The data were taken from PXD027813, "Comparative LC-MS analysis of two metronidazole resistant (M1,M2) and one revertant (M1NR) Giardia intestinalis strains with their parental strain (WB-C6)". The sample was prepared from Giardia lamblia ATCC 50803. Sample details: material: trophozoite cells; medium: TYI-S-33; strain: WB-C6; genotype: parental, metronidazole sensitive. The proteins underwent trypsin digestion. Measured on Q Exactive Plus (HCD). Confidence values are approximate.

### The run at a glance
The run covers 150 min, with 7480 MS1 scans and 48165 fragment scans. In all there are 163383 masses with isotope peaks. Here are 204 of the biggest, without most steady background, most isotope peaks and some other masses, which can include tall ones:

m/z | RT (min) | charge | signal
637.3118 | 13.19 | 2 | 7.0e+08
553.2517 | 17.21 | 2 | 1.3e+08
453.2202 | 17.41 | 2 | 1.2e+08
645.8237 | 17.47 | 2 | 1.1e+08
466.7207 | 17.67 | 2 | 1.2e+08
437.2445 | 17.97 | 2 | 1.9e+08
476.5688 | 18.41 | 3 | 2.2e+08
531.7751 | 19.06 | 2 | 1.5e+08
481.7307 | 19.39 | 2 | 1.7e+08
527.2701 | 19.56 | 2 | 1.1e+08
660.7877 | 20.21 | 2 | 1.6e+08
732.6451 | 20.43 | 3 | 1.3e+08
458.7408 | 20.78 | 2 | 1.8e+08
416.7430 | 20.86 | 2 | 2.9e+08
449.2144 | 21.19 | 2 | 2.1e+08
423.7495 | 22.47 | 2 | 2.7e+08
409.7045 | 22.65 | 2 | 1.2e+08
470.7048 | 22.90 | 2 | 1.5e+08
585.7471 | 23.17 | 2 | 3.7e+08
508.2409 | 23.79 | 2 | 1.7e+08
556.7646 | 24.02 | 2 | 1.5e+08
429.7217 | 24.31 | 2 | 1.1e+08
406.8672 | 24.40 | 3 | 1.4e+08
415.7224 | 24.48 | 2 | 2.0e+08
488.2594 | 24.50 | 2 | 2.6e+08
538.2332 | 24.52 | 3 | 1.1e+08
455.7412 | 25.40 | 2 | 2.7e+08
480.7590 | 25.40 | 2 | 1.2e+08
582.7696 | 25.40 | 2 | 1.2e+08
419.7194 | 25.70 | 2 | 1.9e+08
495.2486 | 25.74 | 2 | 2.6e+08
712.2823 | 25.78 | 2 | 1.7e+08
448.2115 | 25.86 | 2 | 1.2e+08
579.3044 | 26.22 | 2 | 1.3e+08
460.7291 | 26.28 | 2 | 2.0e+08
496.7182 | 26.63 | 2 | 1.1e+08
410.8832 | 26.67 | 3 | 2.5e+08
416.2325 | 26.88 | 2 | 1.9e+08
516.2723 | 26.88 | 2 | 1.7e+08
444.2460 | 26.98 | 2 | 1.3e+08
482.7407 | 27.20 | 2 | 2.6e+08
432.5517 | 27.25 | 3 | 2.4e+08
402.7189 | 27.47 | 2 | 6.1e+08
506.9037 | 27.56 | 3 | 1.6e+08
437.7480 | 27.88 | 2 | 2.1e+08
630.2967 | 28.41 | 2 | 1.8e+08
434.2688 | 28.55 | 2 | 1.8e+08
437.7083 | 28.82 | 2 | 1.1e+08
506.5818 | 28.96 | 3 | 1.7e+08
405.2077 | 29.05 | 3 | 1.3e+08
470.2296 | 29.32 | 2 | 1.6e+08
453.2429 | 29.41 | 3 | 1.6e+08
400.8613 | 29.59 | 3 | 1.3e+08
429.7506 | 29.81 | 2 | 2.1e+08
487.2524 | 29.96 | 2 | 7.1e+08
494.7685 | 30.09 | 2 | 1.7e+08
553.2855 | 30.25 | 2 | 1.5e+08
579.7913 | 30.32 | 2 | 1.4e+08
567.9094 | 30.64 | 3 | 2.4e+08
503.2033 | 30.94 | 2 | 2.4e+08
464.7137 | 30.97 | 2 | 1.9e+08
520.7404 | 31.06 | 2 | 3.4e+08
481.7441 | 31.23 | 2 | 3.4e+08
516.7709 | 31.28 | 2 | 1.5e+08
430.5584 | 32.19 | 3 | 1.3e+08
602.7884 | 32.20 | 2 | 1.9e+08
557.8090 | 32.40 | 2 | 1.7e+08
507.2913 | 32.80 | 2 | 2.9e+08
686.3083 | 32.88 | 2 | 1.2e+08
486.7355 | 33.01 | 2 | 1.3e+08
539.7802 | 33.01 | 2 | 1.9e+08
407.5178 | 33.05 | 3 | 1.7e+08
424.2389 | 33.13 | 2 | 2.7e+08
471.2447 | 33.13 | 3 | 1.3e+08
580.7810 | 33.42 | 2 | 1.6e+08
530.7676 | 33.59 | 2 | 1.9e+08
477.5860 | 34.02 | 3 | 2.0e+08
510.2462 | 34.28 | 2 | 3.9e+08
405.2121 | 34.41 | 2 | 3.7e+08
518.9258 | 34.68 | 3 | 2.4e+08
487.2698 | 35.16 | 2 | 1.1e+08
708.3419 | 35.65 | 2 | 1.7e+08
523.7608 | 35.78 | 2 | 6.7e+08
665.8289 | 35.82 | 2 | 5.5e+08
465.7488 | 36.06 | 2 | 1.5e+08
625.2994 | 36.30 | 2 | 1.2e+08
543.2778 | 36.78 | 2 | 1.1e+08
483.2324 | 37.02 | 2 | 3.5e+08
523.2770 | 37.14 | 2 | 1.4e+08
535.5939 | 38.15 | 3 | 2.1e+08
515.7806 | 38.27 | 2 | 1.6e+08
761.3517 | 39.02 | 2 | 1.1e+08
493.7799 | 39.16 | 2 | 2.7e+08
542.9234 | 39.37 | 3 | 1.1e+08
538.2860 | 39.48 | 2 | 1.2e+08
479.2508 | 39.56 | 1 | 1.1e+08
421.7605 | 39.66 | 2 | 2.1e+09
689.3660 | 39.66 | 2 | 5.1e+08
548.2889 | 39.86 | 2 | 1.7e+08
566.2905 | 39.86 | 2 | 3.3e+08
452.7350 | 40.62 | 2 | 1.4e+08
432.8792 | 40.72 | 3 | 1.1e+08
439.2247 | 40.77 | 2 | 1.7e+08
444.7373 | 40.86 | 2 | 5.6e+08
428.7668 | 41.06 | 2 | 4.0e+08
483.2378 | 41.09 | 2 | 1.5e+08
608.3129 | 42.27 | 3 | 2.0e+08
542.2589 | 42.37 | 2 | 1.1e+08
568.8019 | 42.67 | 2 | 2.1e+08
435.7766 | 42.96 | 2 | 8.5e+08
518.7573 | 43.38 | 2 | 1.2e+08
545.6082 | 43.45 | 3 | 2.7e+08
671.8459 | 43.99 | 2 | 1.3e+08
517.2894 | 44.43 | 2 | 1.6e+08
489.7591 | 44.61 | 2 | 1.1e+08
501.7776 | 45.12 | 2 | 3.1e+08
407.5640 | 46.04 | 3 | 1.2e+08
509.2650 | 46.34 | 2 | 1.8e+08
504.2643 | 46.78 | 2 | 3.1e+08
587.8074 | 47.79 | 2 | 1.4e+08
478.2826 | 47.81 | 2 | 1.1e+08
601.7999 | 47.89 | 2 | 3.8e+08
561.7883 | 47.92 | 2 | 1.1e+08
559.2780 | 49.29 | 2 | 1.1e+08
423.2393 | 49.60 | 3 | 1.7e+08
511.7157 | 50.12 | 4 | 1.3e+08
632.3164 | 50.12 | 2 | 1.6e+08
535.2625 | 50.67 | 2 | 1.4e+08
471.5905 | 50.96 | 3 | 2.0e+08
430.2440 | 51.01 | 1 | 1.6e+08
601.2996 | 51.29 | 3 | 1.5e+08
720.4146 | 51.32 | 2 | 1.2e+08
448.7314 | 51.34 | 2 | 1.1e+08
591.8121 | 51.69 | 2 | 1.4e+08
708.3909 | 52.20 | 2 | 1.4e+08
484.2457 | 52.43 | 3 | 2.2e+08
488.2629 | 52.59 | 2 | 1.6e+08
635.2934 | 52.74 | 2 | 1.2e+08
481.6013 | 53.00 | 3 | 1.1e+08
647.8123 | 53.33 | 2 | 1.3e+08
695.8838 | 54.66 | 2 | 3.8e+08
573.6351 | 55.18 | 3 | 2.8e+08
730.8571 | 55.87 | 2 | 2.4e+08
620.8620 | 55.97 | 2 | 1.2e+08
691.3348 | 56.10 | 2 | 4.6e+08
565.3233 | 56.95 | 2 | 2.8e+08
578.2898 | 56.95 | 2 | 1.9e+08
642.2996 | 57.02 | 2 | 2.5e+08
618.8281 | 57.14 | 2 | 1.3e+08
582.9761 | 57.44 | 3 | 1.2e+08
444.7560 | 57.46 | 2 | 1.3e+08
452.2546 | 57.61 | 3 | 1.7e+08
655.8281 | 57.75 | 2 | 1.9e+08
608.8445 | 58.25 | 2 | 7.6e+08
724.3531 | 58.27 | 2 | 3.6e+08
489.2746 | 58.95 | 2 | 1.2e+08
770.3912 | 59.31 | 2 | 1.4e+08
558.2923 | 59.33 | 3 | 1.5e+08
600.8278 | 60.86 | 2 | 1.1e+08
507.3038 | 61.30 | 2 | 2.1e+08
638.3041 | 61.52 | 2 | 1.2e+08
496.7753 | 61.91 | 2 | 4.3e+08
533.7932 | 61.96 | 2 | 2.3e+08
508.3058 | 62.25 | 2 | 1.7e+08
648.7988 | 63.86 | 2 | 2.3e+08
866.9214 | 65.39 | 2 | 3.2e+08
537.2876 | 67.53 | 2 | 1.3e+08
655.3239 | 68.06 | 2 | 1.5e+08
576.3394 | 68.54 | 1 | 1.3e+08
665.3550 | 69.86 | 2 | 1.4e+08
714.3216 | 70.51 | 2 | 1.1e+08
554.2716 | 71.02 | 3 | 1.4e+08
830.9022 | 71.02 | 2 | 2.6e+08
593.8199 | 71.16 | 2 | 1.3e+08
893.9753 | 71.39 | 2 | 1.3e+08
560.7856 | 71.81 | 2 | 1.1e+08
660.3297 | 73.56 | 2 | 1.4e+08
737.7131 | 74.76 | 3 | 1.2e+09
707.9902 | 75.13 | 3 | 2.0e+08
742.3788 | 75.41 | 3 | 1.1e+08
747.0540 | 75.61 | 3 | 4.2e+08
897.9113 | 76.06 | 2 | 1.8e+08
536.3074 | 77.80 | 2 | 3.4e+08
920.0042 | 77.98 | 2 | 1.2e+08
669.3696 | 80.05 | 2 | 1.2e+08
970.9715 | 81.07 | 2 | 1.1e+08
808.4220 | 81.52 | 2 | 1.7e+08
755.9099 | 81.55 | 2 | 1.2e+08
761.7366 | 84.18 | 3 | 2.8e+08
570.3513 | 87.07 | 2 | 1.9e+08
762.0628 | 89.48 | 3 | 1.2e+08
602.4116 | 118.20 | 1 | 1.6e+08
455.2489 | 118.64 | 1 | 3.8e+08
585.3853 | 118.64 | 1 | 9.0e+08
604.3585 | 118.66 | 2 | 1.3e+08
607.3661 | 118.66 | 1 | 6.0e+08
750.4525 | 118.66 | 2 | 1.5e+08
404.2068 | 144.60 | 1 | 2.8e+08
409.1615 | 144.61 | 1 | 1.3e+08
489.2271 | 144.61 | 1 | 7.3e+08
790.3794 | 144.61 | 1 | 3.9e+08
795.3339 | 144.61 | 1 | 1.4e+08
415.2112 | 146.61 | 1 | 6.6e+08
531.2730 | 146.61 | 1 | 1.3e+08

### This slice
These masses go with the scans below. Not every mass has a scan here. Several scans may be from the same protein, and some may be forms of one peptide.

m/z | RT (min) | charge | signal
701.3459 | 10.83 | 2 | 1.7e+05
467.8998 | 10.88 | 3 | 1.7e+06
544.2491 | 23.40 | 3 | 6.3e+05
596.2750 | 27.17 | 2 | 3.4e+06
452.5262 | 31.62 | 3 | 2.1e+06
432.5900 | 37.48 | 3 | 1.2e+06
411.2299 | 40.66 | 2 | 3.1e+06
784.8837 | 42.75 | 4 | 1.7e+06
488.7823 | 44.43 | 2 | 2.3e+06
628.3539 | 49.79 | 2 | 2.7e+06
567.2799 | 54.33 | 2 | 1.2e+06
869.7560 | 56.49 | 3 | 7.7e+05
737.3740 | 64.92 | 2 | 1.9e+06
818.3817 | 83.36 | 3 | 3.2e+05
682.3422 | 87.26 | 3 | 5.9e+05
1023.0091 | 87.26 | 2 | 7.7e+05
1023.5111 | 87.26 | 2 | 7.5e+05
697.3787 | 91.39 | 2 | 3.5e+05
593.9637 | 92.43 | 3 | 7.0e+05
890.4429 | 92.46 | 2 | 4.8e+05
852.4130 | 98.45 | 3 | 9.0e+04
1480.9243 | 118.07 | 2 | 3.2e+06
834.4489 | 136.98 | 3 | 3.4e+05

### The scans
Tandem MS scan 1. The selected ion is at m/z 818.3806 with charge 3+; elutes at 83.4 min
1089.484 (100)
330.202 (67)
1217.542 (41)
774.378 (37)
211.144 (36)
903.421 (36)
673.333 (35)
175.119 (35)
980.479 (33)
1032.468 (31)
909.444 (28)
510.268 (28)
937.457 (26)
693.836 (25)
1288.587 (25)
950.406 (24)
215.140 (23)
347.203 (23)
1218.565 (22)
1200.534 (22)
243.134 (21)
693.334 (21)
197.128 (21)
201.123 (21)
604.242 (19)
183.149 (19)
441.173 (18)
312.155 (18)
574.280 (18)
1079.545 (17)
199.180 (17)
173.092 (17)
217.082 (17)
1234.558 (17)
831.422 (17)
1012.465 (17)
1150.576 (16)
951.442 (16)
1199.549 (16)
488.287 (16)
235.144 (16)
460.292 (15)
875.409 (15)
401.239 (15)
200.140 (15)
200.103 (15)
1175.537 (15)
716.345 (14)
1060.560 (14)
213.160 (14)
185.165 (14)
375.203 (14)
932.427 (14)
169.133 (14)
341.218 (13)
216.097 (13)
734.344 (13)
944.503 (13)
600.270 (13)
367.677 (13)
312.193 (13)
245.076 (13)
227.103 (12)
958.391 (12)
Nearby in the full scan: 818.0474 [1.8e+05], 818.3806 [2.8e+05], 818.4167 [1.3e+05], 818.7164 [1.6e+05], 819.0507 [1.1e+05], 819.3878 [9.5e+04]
Rank 1: QSNQYLTDLTAQGEETYYTAR isolated at M+1
Conf.: high, 99%
Peak assignments:
173.092  int TA
175.119  y1
197.128  int LT-H2O
200.103  int AQ
215.140  int LT
216.097  b2
217.082  int TD
347.203  y3
441.173  b4-NH3
510.268  y4
600.270  y10-H2O²⁺
604.242  b5-NH3
673.333  y5
716.345  b6-H2O
734.344  b6
774.378  y6
903.421  y7
1032.468  y8
1089.484  y9
1199.549  y10-H2O
1200.534  y10-NH3
1217.542  y10
1218.565  b11-NH3
1288.587  y11

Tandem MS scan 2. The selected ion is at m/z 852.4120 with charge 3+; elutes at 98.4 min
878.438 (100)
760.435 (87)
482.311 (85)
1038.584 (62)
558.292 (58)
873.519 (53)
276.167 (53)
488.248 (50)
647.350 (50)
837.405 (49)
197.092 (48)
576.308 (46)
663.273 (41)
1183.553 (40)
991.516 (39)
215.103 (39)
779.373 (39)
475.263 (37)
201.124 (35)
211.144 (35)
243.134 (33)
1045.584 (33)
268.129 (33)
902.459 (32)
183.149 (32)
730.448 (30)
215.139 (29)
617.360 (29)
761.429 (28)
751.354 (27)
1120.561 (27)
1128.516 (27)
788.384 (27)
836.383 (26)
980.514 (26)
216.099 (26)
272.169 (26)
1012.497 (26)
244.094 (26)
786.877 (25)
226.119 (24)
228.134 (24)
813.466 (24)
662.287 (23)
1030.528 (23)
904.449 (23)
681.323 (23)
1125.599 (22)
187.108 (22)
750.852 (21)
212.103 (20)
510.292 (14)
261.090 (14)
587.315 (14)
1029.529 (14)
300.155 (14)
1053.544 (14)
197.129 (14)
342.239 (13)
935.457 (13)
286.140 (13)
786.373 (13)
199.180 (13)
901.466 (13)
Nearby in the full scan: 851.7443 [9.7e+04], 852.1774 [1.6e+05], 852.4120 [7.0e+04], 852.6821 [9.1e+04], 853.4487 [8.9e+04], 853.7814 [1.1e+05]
Rank 1: VTSETLADEYSTMSPQSMIPLPR isolated at M+2
Conf.: fairly high, 85%
Not ruled out: none of these (very low, 15%)
Peak assignments:
201.124  b2
272.169  y2
482.311  y4
813.466  y7
1038.584  y9
1125.599  y10

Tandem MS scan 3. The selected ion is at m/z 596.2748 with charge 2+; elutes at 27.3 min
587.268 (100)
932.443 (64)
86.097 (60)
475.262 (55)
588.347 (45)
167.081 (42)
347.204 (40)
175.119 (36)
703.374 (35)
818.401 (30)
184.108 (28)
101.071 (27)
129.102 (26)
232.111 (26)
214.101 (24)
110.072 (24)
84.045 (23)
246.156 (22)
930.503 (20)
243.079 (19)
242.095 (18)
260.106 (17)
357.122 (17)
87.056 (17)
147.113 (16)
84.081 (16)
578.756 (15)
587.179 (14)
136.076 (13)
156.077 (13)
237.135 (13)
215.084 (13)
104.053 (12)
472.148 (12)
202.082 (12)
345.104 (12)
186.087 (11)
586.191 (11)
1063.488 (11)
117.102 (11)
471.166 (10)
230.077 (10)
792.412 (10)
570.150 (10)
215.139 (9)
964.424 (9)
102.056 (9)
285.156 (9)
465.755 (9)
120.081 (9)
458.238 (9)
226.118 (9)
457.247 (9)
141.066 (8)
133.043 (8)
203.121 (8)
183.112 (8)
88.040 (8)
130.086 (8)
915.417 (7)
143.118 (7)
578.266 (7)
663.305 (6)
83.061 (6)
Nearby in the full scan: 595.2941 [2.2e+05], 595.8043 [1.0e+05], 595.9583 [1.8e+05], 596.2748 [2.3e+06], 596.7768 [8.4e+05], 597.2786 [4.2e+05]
Rank 1: QMNDDIQTAR
Conf.: high, 99%
Peak assignments:
84.045  imm. Q-NH3
86.097  imm. L/I
87.056  imm. N
88.040  imm. D
101.071  a1
104.053  imm. M
175.119  y1
202.082  int ND-CO
230.077  int ND
232.111  a2
242.095  b2-H2O
243.079  b2-NH3
246.156  y2
260.106  b2
345.104  int NDD
347.204  y3
357.122  b3-NH3
457.247  y4-H2O
458.238  y4-NH3
471.166  b4-H2O
472.148  b4-NH3
475.262  y4
586.191  b5-H2O
587.179  b5-NH3
587.268  p-H2O²⁺
588.347  y5
703.374  y6
818.401  y7
915.417  y8-NH3
932.443  y8
1063.488  y9

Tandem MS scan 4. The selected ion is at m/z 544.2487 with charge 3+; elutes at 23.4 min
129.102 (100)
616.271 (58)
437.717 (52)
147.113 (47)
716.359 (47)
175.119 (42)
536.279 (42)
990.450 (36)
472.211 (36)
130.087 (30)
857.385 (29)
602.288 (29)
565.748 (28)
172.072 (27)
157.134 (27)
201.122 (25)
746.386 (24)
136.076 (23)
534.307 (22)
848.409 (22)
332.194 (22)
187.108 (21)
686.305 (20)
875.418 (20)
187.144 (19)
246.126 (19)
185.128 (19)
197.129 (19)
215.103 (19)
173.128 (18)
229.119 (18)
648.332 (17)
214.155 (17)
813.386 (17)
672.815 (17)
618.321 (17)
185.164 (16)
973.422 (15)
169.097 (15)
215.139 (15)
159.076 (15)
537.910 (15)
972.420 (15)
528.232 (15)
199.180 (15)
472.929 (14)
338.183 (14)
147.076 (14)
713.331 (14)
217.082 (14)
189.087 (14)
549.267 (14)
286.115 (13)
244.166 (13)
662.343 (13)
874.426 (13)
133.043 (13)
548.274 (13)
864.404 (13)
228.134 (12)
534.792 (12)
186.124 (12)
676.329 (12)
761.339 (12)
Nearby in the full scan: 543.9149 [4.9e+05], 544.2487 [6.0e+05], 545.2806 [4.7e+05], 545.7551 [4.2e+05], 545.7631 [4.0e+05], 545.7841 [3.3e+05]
Rank 1: NGNITGEMHQTDGGAK isolated at M+1
Conf.: high, 99%
Peak assignments:
129.102  y1-H2O
130.087  y1-NH3
147.113  y1
172.072  b2
201.122  y2-NH3
286.115  b3
332.194  y4
528.232  y10-H2O²⁺
537.910  p-H2O³⁺
565.748  y11²⁺
616.271  y12²⁺
672.815  y13²⁺
676.329  y7
686.305  b7
813.386  y8

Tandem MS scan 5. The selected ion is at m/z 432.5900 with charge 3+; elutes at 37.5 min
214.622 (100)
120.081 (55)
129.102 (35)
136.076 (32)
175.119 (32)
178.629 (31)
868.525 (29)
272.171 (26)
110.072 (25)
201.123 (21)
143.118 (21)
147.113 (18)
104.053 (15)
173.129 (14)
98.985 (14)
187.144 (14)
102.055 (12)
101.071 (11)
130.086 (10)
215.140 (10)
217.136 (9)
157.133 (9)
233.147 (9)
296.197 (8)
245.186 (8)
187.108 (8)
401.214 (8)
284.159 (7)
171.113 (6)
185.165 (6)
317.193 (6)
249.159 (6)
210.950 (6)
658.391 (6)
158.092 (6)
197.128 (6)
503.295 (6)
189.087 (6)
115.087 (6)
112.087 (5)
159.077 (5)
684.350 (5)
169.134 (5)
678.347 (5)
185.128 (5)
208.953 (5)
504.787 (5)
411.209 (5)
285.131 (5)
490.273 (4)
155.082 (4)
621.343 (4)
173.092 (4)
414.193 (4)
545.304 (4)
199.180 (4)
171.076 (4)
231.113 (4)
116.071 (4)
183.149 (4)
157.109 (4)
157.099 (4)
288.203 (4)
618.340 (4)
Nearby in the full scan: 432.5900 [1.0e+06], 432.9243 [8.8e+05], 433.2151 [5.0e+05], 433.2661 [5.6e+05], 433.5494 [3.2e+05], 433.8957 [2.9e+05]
Rank 1: RRDPILEQLR
Conf.: high, 99%
Peak assignments:
101.071  imm. Q
102.055  imm. E
112.087  imm. R-NH3
157.109  b2²⁺
158.092  y1-NH3
175.119  y1
214.622  b3²⁺
288.203  y2
411.209  b3-NH3
504.787  b8²⁺
545.304  y4
621.343  b5-NH3
658.391  y5
868.525  y7

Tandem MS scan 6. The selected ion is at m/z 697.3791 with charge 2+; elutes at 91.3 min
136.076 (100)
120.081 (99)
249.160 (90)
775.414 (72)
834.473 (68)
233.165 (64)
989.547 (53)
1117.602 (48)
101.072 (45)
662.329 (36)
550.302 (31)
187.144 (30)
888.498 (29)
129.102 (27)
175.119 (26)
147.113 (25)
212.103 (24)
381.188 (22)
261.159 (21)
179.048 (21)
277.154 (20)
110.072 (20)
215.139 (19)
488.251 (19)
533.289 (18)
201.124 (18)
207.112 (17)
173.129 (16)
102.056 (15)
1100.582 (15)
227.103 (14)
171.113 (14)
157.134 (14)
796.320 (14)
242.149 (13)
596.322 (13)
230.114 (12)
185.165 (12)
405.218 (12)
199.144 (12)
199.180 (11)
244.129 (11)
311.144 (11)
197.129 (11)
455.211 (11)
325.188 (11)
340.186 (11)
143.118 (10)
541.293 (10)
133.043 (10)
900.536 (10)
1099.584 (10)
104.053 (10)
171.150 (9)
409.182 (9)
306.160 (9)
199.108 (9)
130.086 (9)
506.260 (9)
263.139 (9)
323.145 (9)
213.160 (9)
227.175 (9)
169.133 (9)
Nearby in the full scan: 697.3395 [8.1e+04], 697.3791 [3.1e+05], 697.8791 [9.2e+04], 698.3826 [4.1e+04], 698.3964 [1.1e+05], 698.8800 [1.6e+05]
Rank 1: YIQTILEQVMR
Conf.: high, 99%
Peak assignments:
101.072  imm. Q
102.056  imm. E
104.053  imm. M
136.076  imm. Y
175.119  y1
187.144  int TI-CO
197.129  int TI-H2O
199.180  int IL-CO
212.103  int QT-H2O
215.139  int TI
227.175  int IL
230.114  int QT
242.149  int IQ
249.160  a2
277.154  b2
306.160  y2
405.218  b3
488.251  b4-H2O
506.260  b4
533.289  y4
550.302  y9-H2O²⁺
662.329  y5
775.414  y6
888.498  y7
1099.584  y9-H2O
1100.582  y9-NH3
1117.602  y9

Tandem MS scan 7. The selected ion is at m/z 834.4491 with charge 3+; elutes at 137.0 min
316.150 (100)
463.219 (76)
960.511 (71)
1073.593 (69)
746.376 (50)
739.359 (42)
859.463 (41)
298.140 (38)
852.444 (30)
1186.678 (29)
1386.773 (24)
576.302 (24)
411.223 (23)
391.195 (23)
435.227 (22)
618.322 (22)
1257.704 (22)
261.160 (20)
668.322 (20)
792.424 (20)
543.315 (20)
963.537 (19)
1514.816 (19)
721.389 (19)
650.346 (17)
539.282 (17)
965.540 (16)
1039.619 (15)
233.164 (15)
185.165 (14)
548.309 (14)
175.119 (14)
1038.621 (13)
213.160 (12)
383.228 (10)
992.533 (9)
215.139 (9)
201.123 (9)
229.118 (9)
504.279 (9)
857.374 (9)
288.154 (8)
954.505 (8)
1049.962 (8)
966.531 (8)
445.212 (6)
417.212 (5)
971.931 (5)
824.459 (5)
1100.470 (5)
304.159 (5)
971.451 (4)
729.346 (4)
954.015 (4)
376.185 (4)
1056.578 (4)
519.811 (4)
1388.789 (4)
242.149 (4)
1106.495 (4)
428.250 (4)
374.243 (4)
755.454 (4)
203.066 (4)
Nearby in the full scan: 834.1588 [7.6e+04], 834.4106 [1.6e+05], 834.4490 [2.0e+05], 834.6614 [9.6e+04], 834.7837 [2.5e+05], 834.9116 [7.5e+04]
Rank 1: SDLFIPAELQEAILTLQNLSER isolated at M+1
Conf.: high, 99%
Peak assignments:
175.119  y1
201.123  int LS
203.066  b2
215.139  int LT
229.118  int DL
233.164  int LF-CO
242.149  int LQ
261.160  int LF
288.154  a3
298.140  b3-H2O
304.159  y2
316.150  b3
374.243  int LFI
376.185  int DLF
391.195  y3
411.223  int IPAE
435.227  a4
445.212  b4-H2O
463.219  b4
504.279  y4
539.282  int PAELQ
548.309  a5
576.302  b5
618.322  y5
668.322  int PAELQE
729.346  y6-NH3
746.376  y6
859.463  y7
954.015  y17-H2O²⁺
954.505  y17-NH3²⁺
960.511  y8
1073.593  y9
1186.678  y10
1257.704  y11
1514.816  y13

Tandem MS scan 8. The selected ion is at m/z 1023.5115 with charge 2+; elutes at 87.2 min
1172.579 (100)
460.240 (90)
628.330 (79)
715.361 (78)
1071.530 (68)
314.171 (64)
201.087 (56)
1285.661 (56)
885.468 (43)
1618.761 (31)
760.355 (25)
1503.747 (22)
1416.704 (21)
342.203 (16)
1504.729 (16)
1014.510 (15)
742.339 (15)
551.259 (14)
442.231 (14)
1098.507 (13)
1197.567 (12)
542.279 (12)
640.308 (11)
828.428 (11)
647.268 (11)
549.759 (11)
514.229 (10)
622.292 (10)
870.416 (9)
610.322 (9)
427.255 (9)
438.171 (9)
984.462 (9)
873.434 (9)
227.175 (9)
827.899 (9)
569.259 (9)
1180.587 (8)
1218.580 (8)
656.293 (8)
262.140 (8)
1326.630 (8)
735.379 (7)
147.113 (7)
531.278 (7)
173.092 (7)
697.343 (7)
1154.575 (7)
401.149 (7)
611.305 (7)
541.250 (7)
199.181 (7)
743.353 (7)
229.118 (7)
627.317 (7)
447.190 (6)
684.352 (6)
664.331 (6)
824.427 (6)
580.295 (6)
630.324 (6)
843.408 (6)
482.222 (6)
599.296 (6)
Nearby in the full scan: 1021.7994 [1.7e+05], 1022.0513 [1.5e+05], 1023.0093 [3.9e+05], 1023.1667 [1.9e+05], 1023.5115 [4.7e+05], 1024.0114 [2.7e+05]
Rank 1: AELLDSMITGEGISPAPTDK isolated at M+1
Conf.: high, 99%
Peak assignments:
147.113  y1
173.092  a2
199.181  int LL-CO
201.087  b2
227.175  int LL
229.118  int LD
262.140  y2
314.171  b3
342.203  int LLD
427.255  b4
442.231  y4-H2O
447.190  int LDSM
460.240  y4
482.222  int PAPTD
531.278  y5
542.279  b5
610.322  y6-H2O
611.305  b6-H2O
628.330  y6
715.361  y7
742.339  b7-H2O
760.355  b7
873.434  b8
885.468  y9
1014.510  y10
1071.530  y11
1154.575  y12-H2O
1172.579  y12
1285.661  y13
1416.704  y14
1503.747  y15
1618.761  y16

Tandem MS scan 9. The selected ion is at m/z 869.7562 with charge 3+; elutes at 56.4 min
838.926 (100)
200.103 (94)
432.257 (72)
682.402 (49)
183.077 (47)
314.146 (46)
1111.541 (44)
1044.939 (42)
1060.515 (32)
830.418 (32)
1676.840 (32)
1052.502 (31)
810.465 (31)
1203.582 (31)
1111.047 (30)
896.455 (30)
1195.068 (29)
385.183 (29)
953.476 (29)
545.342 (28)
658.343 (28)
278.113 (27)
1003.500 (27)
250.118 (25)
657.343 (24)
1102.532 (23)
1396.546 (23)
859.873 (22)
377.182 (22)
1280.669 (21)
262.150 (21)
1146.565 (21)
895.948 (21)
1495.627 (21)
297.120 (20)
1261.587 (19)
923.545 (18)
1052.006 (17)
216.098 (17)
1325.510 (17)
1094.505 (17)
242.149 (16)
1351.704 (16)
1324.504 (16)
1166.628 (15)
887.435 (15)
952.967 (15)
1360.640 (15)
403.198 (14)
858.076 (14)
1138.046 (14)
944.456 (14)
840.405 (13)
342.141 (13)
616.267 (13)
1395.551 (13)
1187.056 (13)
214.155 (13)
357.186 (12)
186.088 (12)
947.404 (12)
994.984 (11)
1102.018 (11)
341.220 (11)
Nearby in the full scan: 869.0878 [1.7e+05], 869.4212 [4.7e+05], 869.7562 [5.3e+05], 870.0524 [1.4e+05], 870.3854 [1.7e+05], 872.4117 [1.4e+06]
Rank 1: AQNATNTNNPNNANNELQHLGLSR isolated at M+2
Conf.: high, 99%
Peak assignments:
183.077  b2-NH3
186.088  int NA
200.103  b2
214.155  int LQ-CO
216.098  int TN
242.149  int LQ
262.150  y2
297.120  b3-NH3
314.146  b3
357.186  a4
385.183  b4
432.257  y4
545.342  y5
682.402  y6
810.465  y7
830.418  y15-NH3²⁺
838.926  y15²⁺
887.435  y16-NH3²⁺
895.948  y16²⁺
896.455  y16²⁺ M+1
923.545  y8
944.456  y17-NH3²⁺
952.967  y17²⁺
953.476  y17²⁺ M+1
994.984  y18-NH3²⁺
1003.500  y18²⁺
1052.006  y19-NH3²⁺
1052.502  y19-NH3²⁺ M+1
1060.515  y19²⁺
1102.018  y20-H2O²⁺
1102.532  y20-NH3²⁺
1111.047  y20²⁺
1111.541  y20²⁺ M+1
1138.046  y21-NH3²⁺
1146.565  y21²⁺
1166.628  y10
1195.068  y22-NH3²⁺
1203.582  y22²⁺
1280.669  y11
1351.704  y12
1676.840  y15

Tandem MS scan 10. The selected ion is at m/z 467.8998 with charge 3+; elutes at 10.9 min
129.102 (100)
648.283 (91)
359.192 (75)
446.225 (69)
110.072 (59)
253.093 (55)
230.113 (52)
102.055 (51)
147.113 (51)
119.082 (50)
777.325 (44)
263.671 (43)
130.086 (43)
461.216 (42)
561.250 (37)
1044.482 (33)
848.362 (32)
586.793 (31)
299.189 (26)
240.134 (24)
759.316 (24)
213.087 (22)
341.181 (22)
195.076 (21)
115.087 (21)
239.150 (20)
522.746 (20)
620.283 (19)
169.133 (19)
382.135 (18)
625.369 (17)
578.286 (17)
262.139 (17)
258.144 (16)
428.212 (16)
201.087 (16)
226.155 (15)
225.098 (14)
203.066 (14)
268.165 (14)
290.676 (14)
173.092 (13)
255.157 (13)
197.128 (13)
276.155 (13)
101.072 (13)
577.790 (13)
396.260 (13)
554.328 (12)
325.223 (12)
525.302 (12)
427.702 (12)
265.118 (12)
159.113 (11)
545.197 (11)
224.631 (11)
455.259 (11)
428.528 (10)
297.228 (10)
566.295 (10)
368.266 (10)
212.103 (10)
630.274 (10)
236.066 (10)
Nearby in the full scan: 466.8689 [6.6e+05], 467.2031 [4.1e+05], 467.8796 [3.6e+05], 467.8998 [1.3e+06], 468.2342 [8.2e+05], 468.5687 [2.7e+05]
Rank 1: TQKPVAESDSPDK
Conf.: high, 99%
Peak assignments:
101.072  imm. Q
102.055  imm. E
129.102  y1-H2O
130.086  y1-NH3
147.113  y1
169.133  int PV-CO
173.092  int AE-CO
197.128  int PV
201.087  int AE
203.066  int SD
212.103  b2-H2O
213.087  b2-NH3
226.155  int KP
230.113  b2
262.139  y2
268.165  int PVA
325.223  int KPV
341.181  b3-NH3
359.192  y3
396.260  int KPVA
428.212  y4-H2O
446.225  y4
455.259  b4
522.746  y10²⁺
554.328  b5
561.250  y5
577.790  y11-H2O²⁺
578.286  y11-H2O²⁺ M+1
586.793  y11²⁺
625.369  b6
630.274  y6-H2O
648.283  y6
759.316  y7-H2O
777.325  y7
848.362  y8
1044.482  y10

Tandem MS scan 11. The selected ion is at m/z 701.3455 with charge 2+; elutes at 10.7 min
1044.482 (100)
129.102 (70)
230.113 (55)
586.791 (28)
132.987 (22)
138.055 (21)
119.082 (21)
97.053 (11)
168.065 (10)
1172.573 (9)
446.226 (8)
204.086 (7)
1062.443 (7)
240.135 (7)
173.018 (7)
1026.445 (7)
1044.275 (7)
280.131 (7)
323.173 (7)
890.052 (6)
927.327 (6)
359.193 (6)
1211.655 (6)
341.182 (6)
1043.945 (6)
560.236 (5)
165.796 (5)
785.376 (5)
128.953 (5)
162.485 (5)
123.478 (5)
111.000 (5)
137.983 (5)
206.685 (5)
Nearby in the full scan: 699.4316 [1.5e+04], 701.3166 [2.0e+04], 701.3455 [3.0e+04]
The same neutral mass as scan 10, in a different charge state and at about the same time. Shared peaks include scan 10's b2, y3, y4, y10 and y11²⁺.
Rank 1: TQKPVAESDSPDK
Conf.: fairly high, 90%
Peak assignments:
129.102  y1-H2O
230.113  b2
341.182  b3-NH3
359.193  y3
446.226  y4
586.791  y11²⁺
1044.482  y10
1172.573  y11

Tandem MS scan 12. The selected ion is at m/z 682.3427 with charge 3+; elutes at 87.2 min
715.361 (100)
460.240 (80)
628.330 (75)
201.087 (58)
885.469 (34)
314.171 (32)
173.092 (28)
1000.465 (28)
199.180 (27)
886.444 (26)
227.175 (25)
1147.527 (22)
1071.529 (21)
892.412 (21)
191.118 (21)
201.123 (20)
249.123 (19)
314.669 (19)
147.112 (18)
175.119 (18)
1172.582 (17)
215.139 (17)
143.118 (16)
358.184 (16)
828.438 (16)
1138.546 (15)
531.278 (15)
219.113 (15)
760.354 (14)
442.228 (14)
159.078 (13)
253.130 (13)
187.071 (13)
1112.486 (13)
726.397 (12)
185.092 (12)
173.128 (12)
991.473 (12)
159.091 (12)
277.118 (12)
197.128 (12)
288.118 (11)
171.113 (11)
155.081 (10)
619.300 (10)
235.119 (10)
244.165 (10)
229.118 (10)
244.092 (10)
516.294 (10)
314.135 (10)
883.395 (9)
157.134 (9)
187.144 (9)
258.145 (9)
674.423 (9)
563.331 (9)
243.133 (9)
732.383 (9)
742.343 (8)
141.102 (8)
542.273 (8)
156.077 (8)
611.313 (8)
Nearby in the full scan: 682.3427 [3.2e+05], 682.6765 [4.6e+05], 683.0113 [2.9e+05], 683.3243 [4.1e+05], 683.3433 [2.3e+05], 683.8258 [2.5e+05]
Rank 1: AELLDSMITGEGISPAPTDK
Conf.: high, 99%
Peak assignments:
143.118  int GI-CO
147.112  y1
171.113  int GI
173.092  a2
173.128  int IS-CO
185.092  int SP
187.071  int GE
187.144  int IT-CO
197.128  int IT-H2O
199.180  int LL-CO
201.087  b2
201.123  int IS
215.139  int IT
227.175  int LL
229.118  int LD
243.133  int EL
244.092  int GEG
258.145  int GIS
288.118  int TGE
314.135  int PTD
314.171  b3
314.669  y6²⁺
358.184  y7²⁺
442.228  y4-H2O
460.240  y4
531.278  y5
628.330  y6
715.361  y7
742.343  b7-H2O
760.354  b7
828.438  y8
885.469  y9
1071.529  y11
1172.582  y12

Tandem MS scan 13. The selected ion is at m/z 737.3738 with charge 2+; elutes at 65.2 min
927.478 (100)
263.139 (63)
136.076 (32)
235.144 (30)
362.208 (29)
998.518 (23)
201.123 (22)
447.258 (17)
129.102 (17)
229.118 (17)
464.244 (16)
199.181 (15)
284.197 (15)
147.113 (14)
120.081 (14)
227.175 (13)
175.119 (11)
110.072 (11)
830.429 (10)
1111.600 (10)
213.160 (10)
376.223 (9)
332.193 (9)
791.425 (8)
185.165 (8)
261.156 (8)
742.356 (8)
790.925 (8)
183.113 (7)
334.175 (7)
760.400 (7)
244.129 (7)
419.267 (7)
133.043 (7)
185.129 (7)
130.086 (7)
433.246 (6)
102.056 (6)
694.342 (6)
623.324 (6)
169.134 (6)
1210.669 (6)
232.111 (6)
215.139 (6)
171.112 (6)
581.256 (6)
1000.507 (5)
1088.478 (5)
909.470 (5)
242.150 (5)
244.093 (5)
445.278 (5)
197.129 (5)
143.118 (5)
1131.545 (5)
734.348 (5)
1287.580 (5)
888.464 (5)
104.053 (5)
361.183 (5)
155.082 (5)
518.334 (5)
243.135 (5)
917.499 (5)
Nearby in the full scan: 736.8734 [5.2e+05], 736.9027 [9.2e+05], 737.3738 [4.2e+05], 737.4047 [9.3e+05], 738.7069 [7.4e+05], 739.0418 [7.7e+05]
Rank 1: EVLDQQWEIANK isolated at M+1
Conf.: high, 99%
Peak assignments:
102.056  a1
129.102  y1-H2O
130.086  y1-NH3
147.113  y1
201.123  a2
229.118  b2
244.129  y2-NH3
261.156  y2
332.193  y3
445.278  y4
760.400  y6
888.464  y7
998.518  y8-H2O
1131.545  y9

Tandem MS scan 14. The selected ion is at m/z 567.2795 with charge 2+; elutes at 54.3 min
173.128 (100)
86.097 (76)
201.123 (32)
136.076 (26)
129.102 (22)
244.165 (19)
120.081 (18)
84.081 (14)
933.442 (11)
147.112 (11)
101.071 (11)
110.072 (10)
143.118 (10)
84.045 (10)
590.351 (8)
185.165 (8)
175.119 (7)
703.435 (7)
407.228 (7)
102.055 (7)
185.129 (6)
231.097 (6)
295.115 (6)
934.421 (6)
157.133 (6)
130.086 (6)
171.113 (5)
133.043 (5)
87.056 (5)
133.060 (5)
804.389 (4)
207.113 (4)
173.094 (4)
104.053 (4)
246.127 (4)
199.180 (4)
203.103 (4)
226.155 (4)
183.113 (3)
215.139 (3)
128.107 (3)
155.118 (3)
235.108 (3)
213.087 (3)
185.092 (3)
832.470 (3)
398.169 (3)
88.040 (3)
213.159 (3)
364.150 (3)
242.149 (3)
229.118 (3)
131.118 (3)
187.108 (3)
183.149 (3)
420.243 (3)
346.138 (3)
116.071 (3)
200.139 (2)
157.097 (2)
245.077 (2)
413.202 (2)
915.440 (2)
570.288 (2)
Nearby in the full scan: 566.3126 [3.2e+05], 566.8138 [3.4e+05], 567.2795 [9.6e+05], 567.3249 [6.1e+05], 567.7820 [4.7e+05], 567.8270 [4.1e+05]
Rank 1: TVESFYYPK
Conf.: high, 99%
Peak assignments:
84.045  imm. E-H2O
84.081  imm. K-NH3
102.055  imm. E
120.081  imm. F
129.102  y1-H2O
130.086  y1-NH3
136.076  imm. Y
147.112  y1
173.128  a2
183.113  b2-H2O
201.123  b2
207.113  int SF-CO
226.155  y2-H2O
229.118  int VE
235.108  int SF
244.165  y2
346.138  int ESF-H2O
364.150  int ESF
398.169  int SFY
407.228  y3
570.288  y4
804.389  y6
933.442  y7

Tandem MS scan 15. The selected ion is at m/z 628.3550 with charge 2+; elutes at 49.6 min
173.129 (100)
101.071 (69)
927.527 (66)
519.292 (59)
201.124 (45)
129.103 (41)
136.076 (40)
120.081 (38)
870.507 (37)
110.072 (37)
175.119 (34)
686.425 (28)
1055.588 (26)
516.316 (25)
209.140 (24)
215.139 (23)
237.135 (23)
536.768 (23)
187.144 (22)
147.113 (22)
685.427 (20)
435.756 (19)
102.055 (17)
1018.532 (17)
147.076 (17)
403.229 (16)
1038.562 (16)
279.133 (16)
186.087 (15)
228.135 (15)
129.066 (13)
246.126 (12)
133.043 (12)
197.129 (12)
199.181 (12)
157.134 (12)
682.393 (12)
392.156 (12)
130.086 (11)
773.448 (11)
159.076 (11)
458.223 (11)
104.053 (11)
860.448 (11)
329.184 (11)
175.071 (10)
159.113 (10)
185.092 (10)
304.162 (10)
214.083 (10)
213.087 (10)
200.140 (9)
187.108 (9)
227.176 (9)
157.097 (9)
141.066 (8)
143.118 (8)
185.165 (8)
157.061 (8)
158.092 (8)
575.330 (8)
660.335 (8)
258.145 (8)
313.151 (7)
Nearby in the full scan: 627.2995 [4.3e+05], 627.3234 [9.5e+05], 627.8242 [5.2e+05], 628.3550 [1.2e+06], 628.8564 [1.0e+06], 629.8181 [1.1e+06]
Rank 1: TVQGPSGIIVER
Conf.: high, 99%
Peak assignments:
101.071  imm. Q
102.055  imm. E
158.092  y1-NH3
173.129  a2
175.119  y1
201.124  b2
258.145  int SGI
304.162  y2
329.184  b3
403.229  y3
435.756  y8²⁺
516.316  y4
519.292  y10-H2O²⁺
686.425  y6
773.448  y7
870.507  y8
927.527  y9
1038.562  y10-NH3
1055.588  y10

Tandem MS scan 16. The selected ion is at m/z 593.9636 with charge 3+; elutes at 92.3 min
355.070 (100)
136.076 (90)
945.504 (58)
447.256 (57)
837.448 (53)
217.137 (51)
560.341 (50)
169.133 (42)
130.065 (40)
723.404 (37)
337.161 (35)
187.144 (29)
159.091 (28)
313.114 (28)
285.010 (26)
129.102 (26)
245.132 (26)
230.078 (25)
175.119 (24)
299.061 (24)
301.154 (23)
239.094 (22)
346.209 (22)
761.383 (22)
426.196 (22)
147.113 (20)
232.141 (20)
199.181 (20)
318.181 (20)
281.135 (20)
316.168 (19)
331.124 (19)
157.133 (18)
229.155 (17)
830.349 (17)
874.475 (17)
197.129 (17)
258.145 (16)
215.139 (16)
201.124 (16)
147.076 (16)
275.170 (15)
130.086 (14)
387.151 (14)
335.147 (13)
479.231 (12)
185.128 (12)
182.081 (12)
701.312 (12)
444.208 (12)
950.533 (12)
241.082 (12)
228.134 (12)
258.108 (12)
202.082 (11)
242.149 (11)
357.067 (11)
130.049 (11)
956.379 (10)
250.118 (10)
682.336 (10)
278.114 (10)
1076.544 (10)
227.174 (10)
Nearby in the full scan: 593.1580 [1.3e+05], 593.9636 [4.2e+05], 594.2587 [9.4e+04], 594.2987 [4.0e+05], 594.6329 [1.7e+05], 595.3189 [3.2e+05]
Rank 1: NDTIQEEINYLTAQK
Conf.: high, 99%
Peak assignments:
129.102  y1-H2O
130.086  y1-NH3
136.076  imm. Y
147.113  y1
202.082  a2
230.078  b2
258.145  y2-NH3
275.170  y2
301.154  int TAQ
313.114  b3-H2O
331.124  b3
346.209  y3
387.151  int QEE
426.196  b4-H2O
444.208  b4
447.256  y4
560.341  y5
701.312  b6
723.404  y6
830.349  b7
837.448  y7
950.533  y8

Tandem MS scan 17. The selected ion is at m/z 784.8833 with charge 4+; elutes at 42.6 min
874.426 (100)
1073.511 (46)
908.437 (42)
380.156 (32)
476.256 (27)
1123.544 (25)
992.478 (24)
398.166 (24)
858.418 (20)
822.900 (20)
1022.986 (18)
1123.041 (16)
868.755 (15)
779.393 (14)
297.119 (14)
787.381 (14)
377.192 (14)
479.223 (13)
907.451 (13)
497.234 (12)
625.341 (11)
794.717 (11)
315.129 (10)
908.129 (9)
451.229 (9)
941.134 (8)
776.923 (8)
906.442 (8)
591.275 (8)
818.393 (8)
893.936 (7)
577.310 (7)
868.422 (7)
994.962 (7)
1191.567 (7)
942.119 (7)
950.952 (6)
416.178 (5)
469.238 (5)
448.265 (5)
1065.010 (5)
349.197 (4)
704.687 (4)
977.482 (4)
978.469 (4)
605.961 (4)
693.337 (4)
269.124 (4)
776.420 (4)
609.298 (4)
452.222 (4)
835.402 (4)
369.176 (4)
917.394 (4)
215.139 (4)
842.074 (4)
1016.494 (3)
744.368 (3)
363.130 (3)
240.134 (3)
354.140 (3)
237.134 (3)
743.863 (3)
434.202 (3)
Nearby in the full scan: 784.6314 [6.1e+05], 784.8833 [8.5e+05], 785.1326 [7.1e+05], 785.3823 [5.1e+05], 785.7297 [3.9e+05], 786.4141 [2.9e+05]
Rank 1: EGQTVPAAHVTGSNAAASTNVVRPNDDTAER isolated at M+1
Conf.: high, 99%
Peak assignments:
237.134  int HV
240.134  int PAA
297.119  b3-H2O
315.129  b3
377.192  int PAAH
398.166  b4-H2O
416.178  b4
497.234  b5-H2O
577.310  int PAAHVT
591.275  y5
609.298  b13-H2O²⁺
693.337  y12²⁺
743.863  y13²⁺
744.368  y13²⁺ M+1
787.381  y14²⁺
794.717  y23³⁺
818.393  y24³⁺
822.900  y15²⁺
842.074  y25³⁺
858.418  y16²⁺
874.426  y26³⁺
893.936  y17²⁺
907.451  y27³⁺
917.394  y8
941.134  y28³⁺
950.952  y18²⁺
1022.986  y20²⁺
1123.041  y22²⁺
1123.544  y22²⁺ M+1
1191.567  y23²⁺

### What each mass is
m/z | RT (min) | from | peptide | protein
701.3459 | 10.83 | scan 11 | TQKPVAESDSPDK | non-specific serine/threonine protein kinase (A8BPA7)
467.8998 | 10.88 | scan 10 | TQKPVAESDSPDK | non-specific serine/threonine protein kinase (A8BPA7)
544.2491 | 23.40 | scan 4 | NGNITGEMHQTDGGAK isolated at M+1 | non-specific serine/threonine protein kinase (A8BPA7)
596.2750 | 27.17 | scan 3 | QMNDDIQTAR | non-specific serine/threonine protein kinase (A8BPA7)
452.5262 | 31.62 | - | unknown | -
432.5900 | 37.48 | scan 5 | RRDPILEQLR | non-specific serine/threonine protein kinase (A8BPA7)
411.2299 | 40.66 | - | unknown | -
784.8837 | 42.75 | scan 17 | EGQTVPAAHVTGSNAAASTNVVRPNDDTAER isolated at M+1 | non-specific serine/threonine protein kinase (A8BPA7)
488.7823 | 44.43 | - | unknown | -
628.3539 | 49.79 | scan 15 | TVQGPSGIIVER | non-specific serine/threonine protein kinase (A8BPA7)
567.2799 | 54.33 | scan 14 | TVESFYYPK | non-specific serine/threonine protein kinase (A8BPA7)
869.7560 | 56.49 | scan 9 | AQNATNTNNPNNANNELQHLGLSR isolated at M+2 | non-specific serine/threonine protein kinase (A8BPA7)
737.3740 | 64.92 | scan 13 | EVLDQQWEIANK isolated at M+1 | non-specific serine/threonine protein kinase (A8BPA7)
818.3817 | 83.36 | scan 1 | QSNQYLTDLTAQGEETYYTAR isolated at M+1 | non-specific serine/threonine protein kinase (A8BPA7)
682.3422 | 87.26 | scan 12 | AELLDSMITGEGISPAPTDK | non-specific serine/threonine protein kinase (A8BPA7)
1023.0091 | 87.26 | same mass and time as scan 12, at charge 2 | AELLDSMITGEGISPAPTDK | non-specific serine/threonine protein kinase (A8BPA7)
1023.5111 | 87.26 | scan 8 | AELLDSMITGEGISPAPTDK isolated at M+1 | non-specific serine/threonine protein kinase (A8BPA7)
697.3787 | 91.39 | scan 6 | YIQTILEQVMR | non-specific serine/threonine protein kinase (A8BPA7)
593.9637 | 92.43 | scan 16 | NDTIQEEINYLTAQK | non-specific serine/threonine protein kinase (A8BPA7)
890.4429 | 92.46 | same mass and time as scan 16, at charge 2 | NDTIQEEINYLTAQK | non-specific serine/threonine protein kinase (A8BPA7)
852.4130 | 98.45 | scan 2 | VTSETLADEYSTMSPQSMIPLPR isolated at M+2 | non-specific serine/threonine protein kinase (A8BPA7)
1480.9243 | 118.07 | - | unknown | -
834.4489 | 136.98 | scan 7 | SDLFIPAELQEAILTLQNLSER isolated at M+1 | non-specific serine/threonine protein kinase (A8BPA7)

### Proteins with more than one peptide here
- Scans 1, 2, 3, 4, 5, 6, 7, 8, 9, 10, 11, 12, 13, 14, 15, 16 and 17: 15 peptides of non-specific serine/threonine protein kinase (GL50803_00112076, A8BPA7). These scans cover residues 202-222, 227-257, 478-500, 518-529, 598-609, 759-767, 962-976, 1125-1164, 1239-1254, 1365-1386, 1412-1435, 1494-1504 and 1612-1624 of its 1697 residues.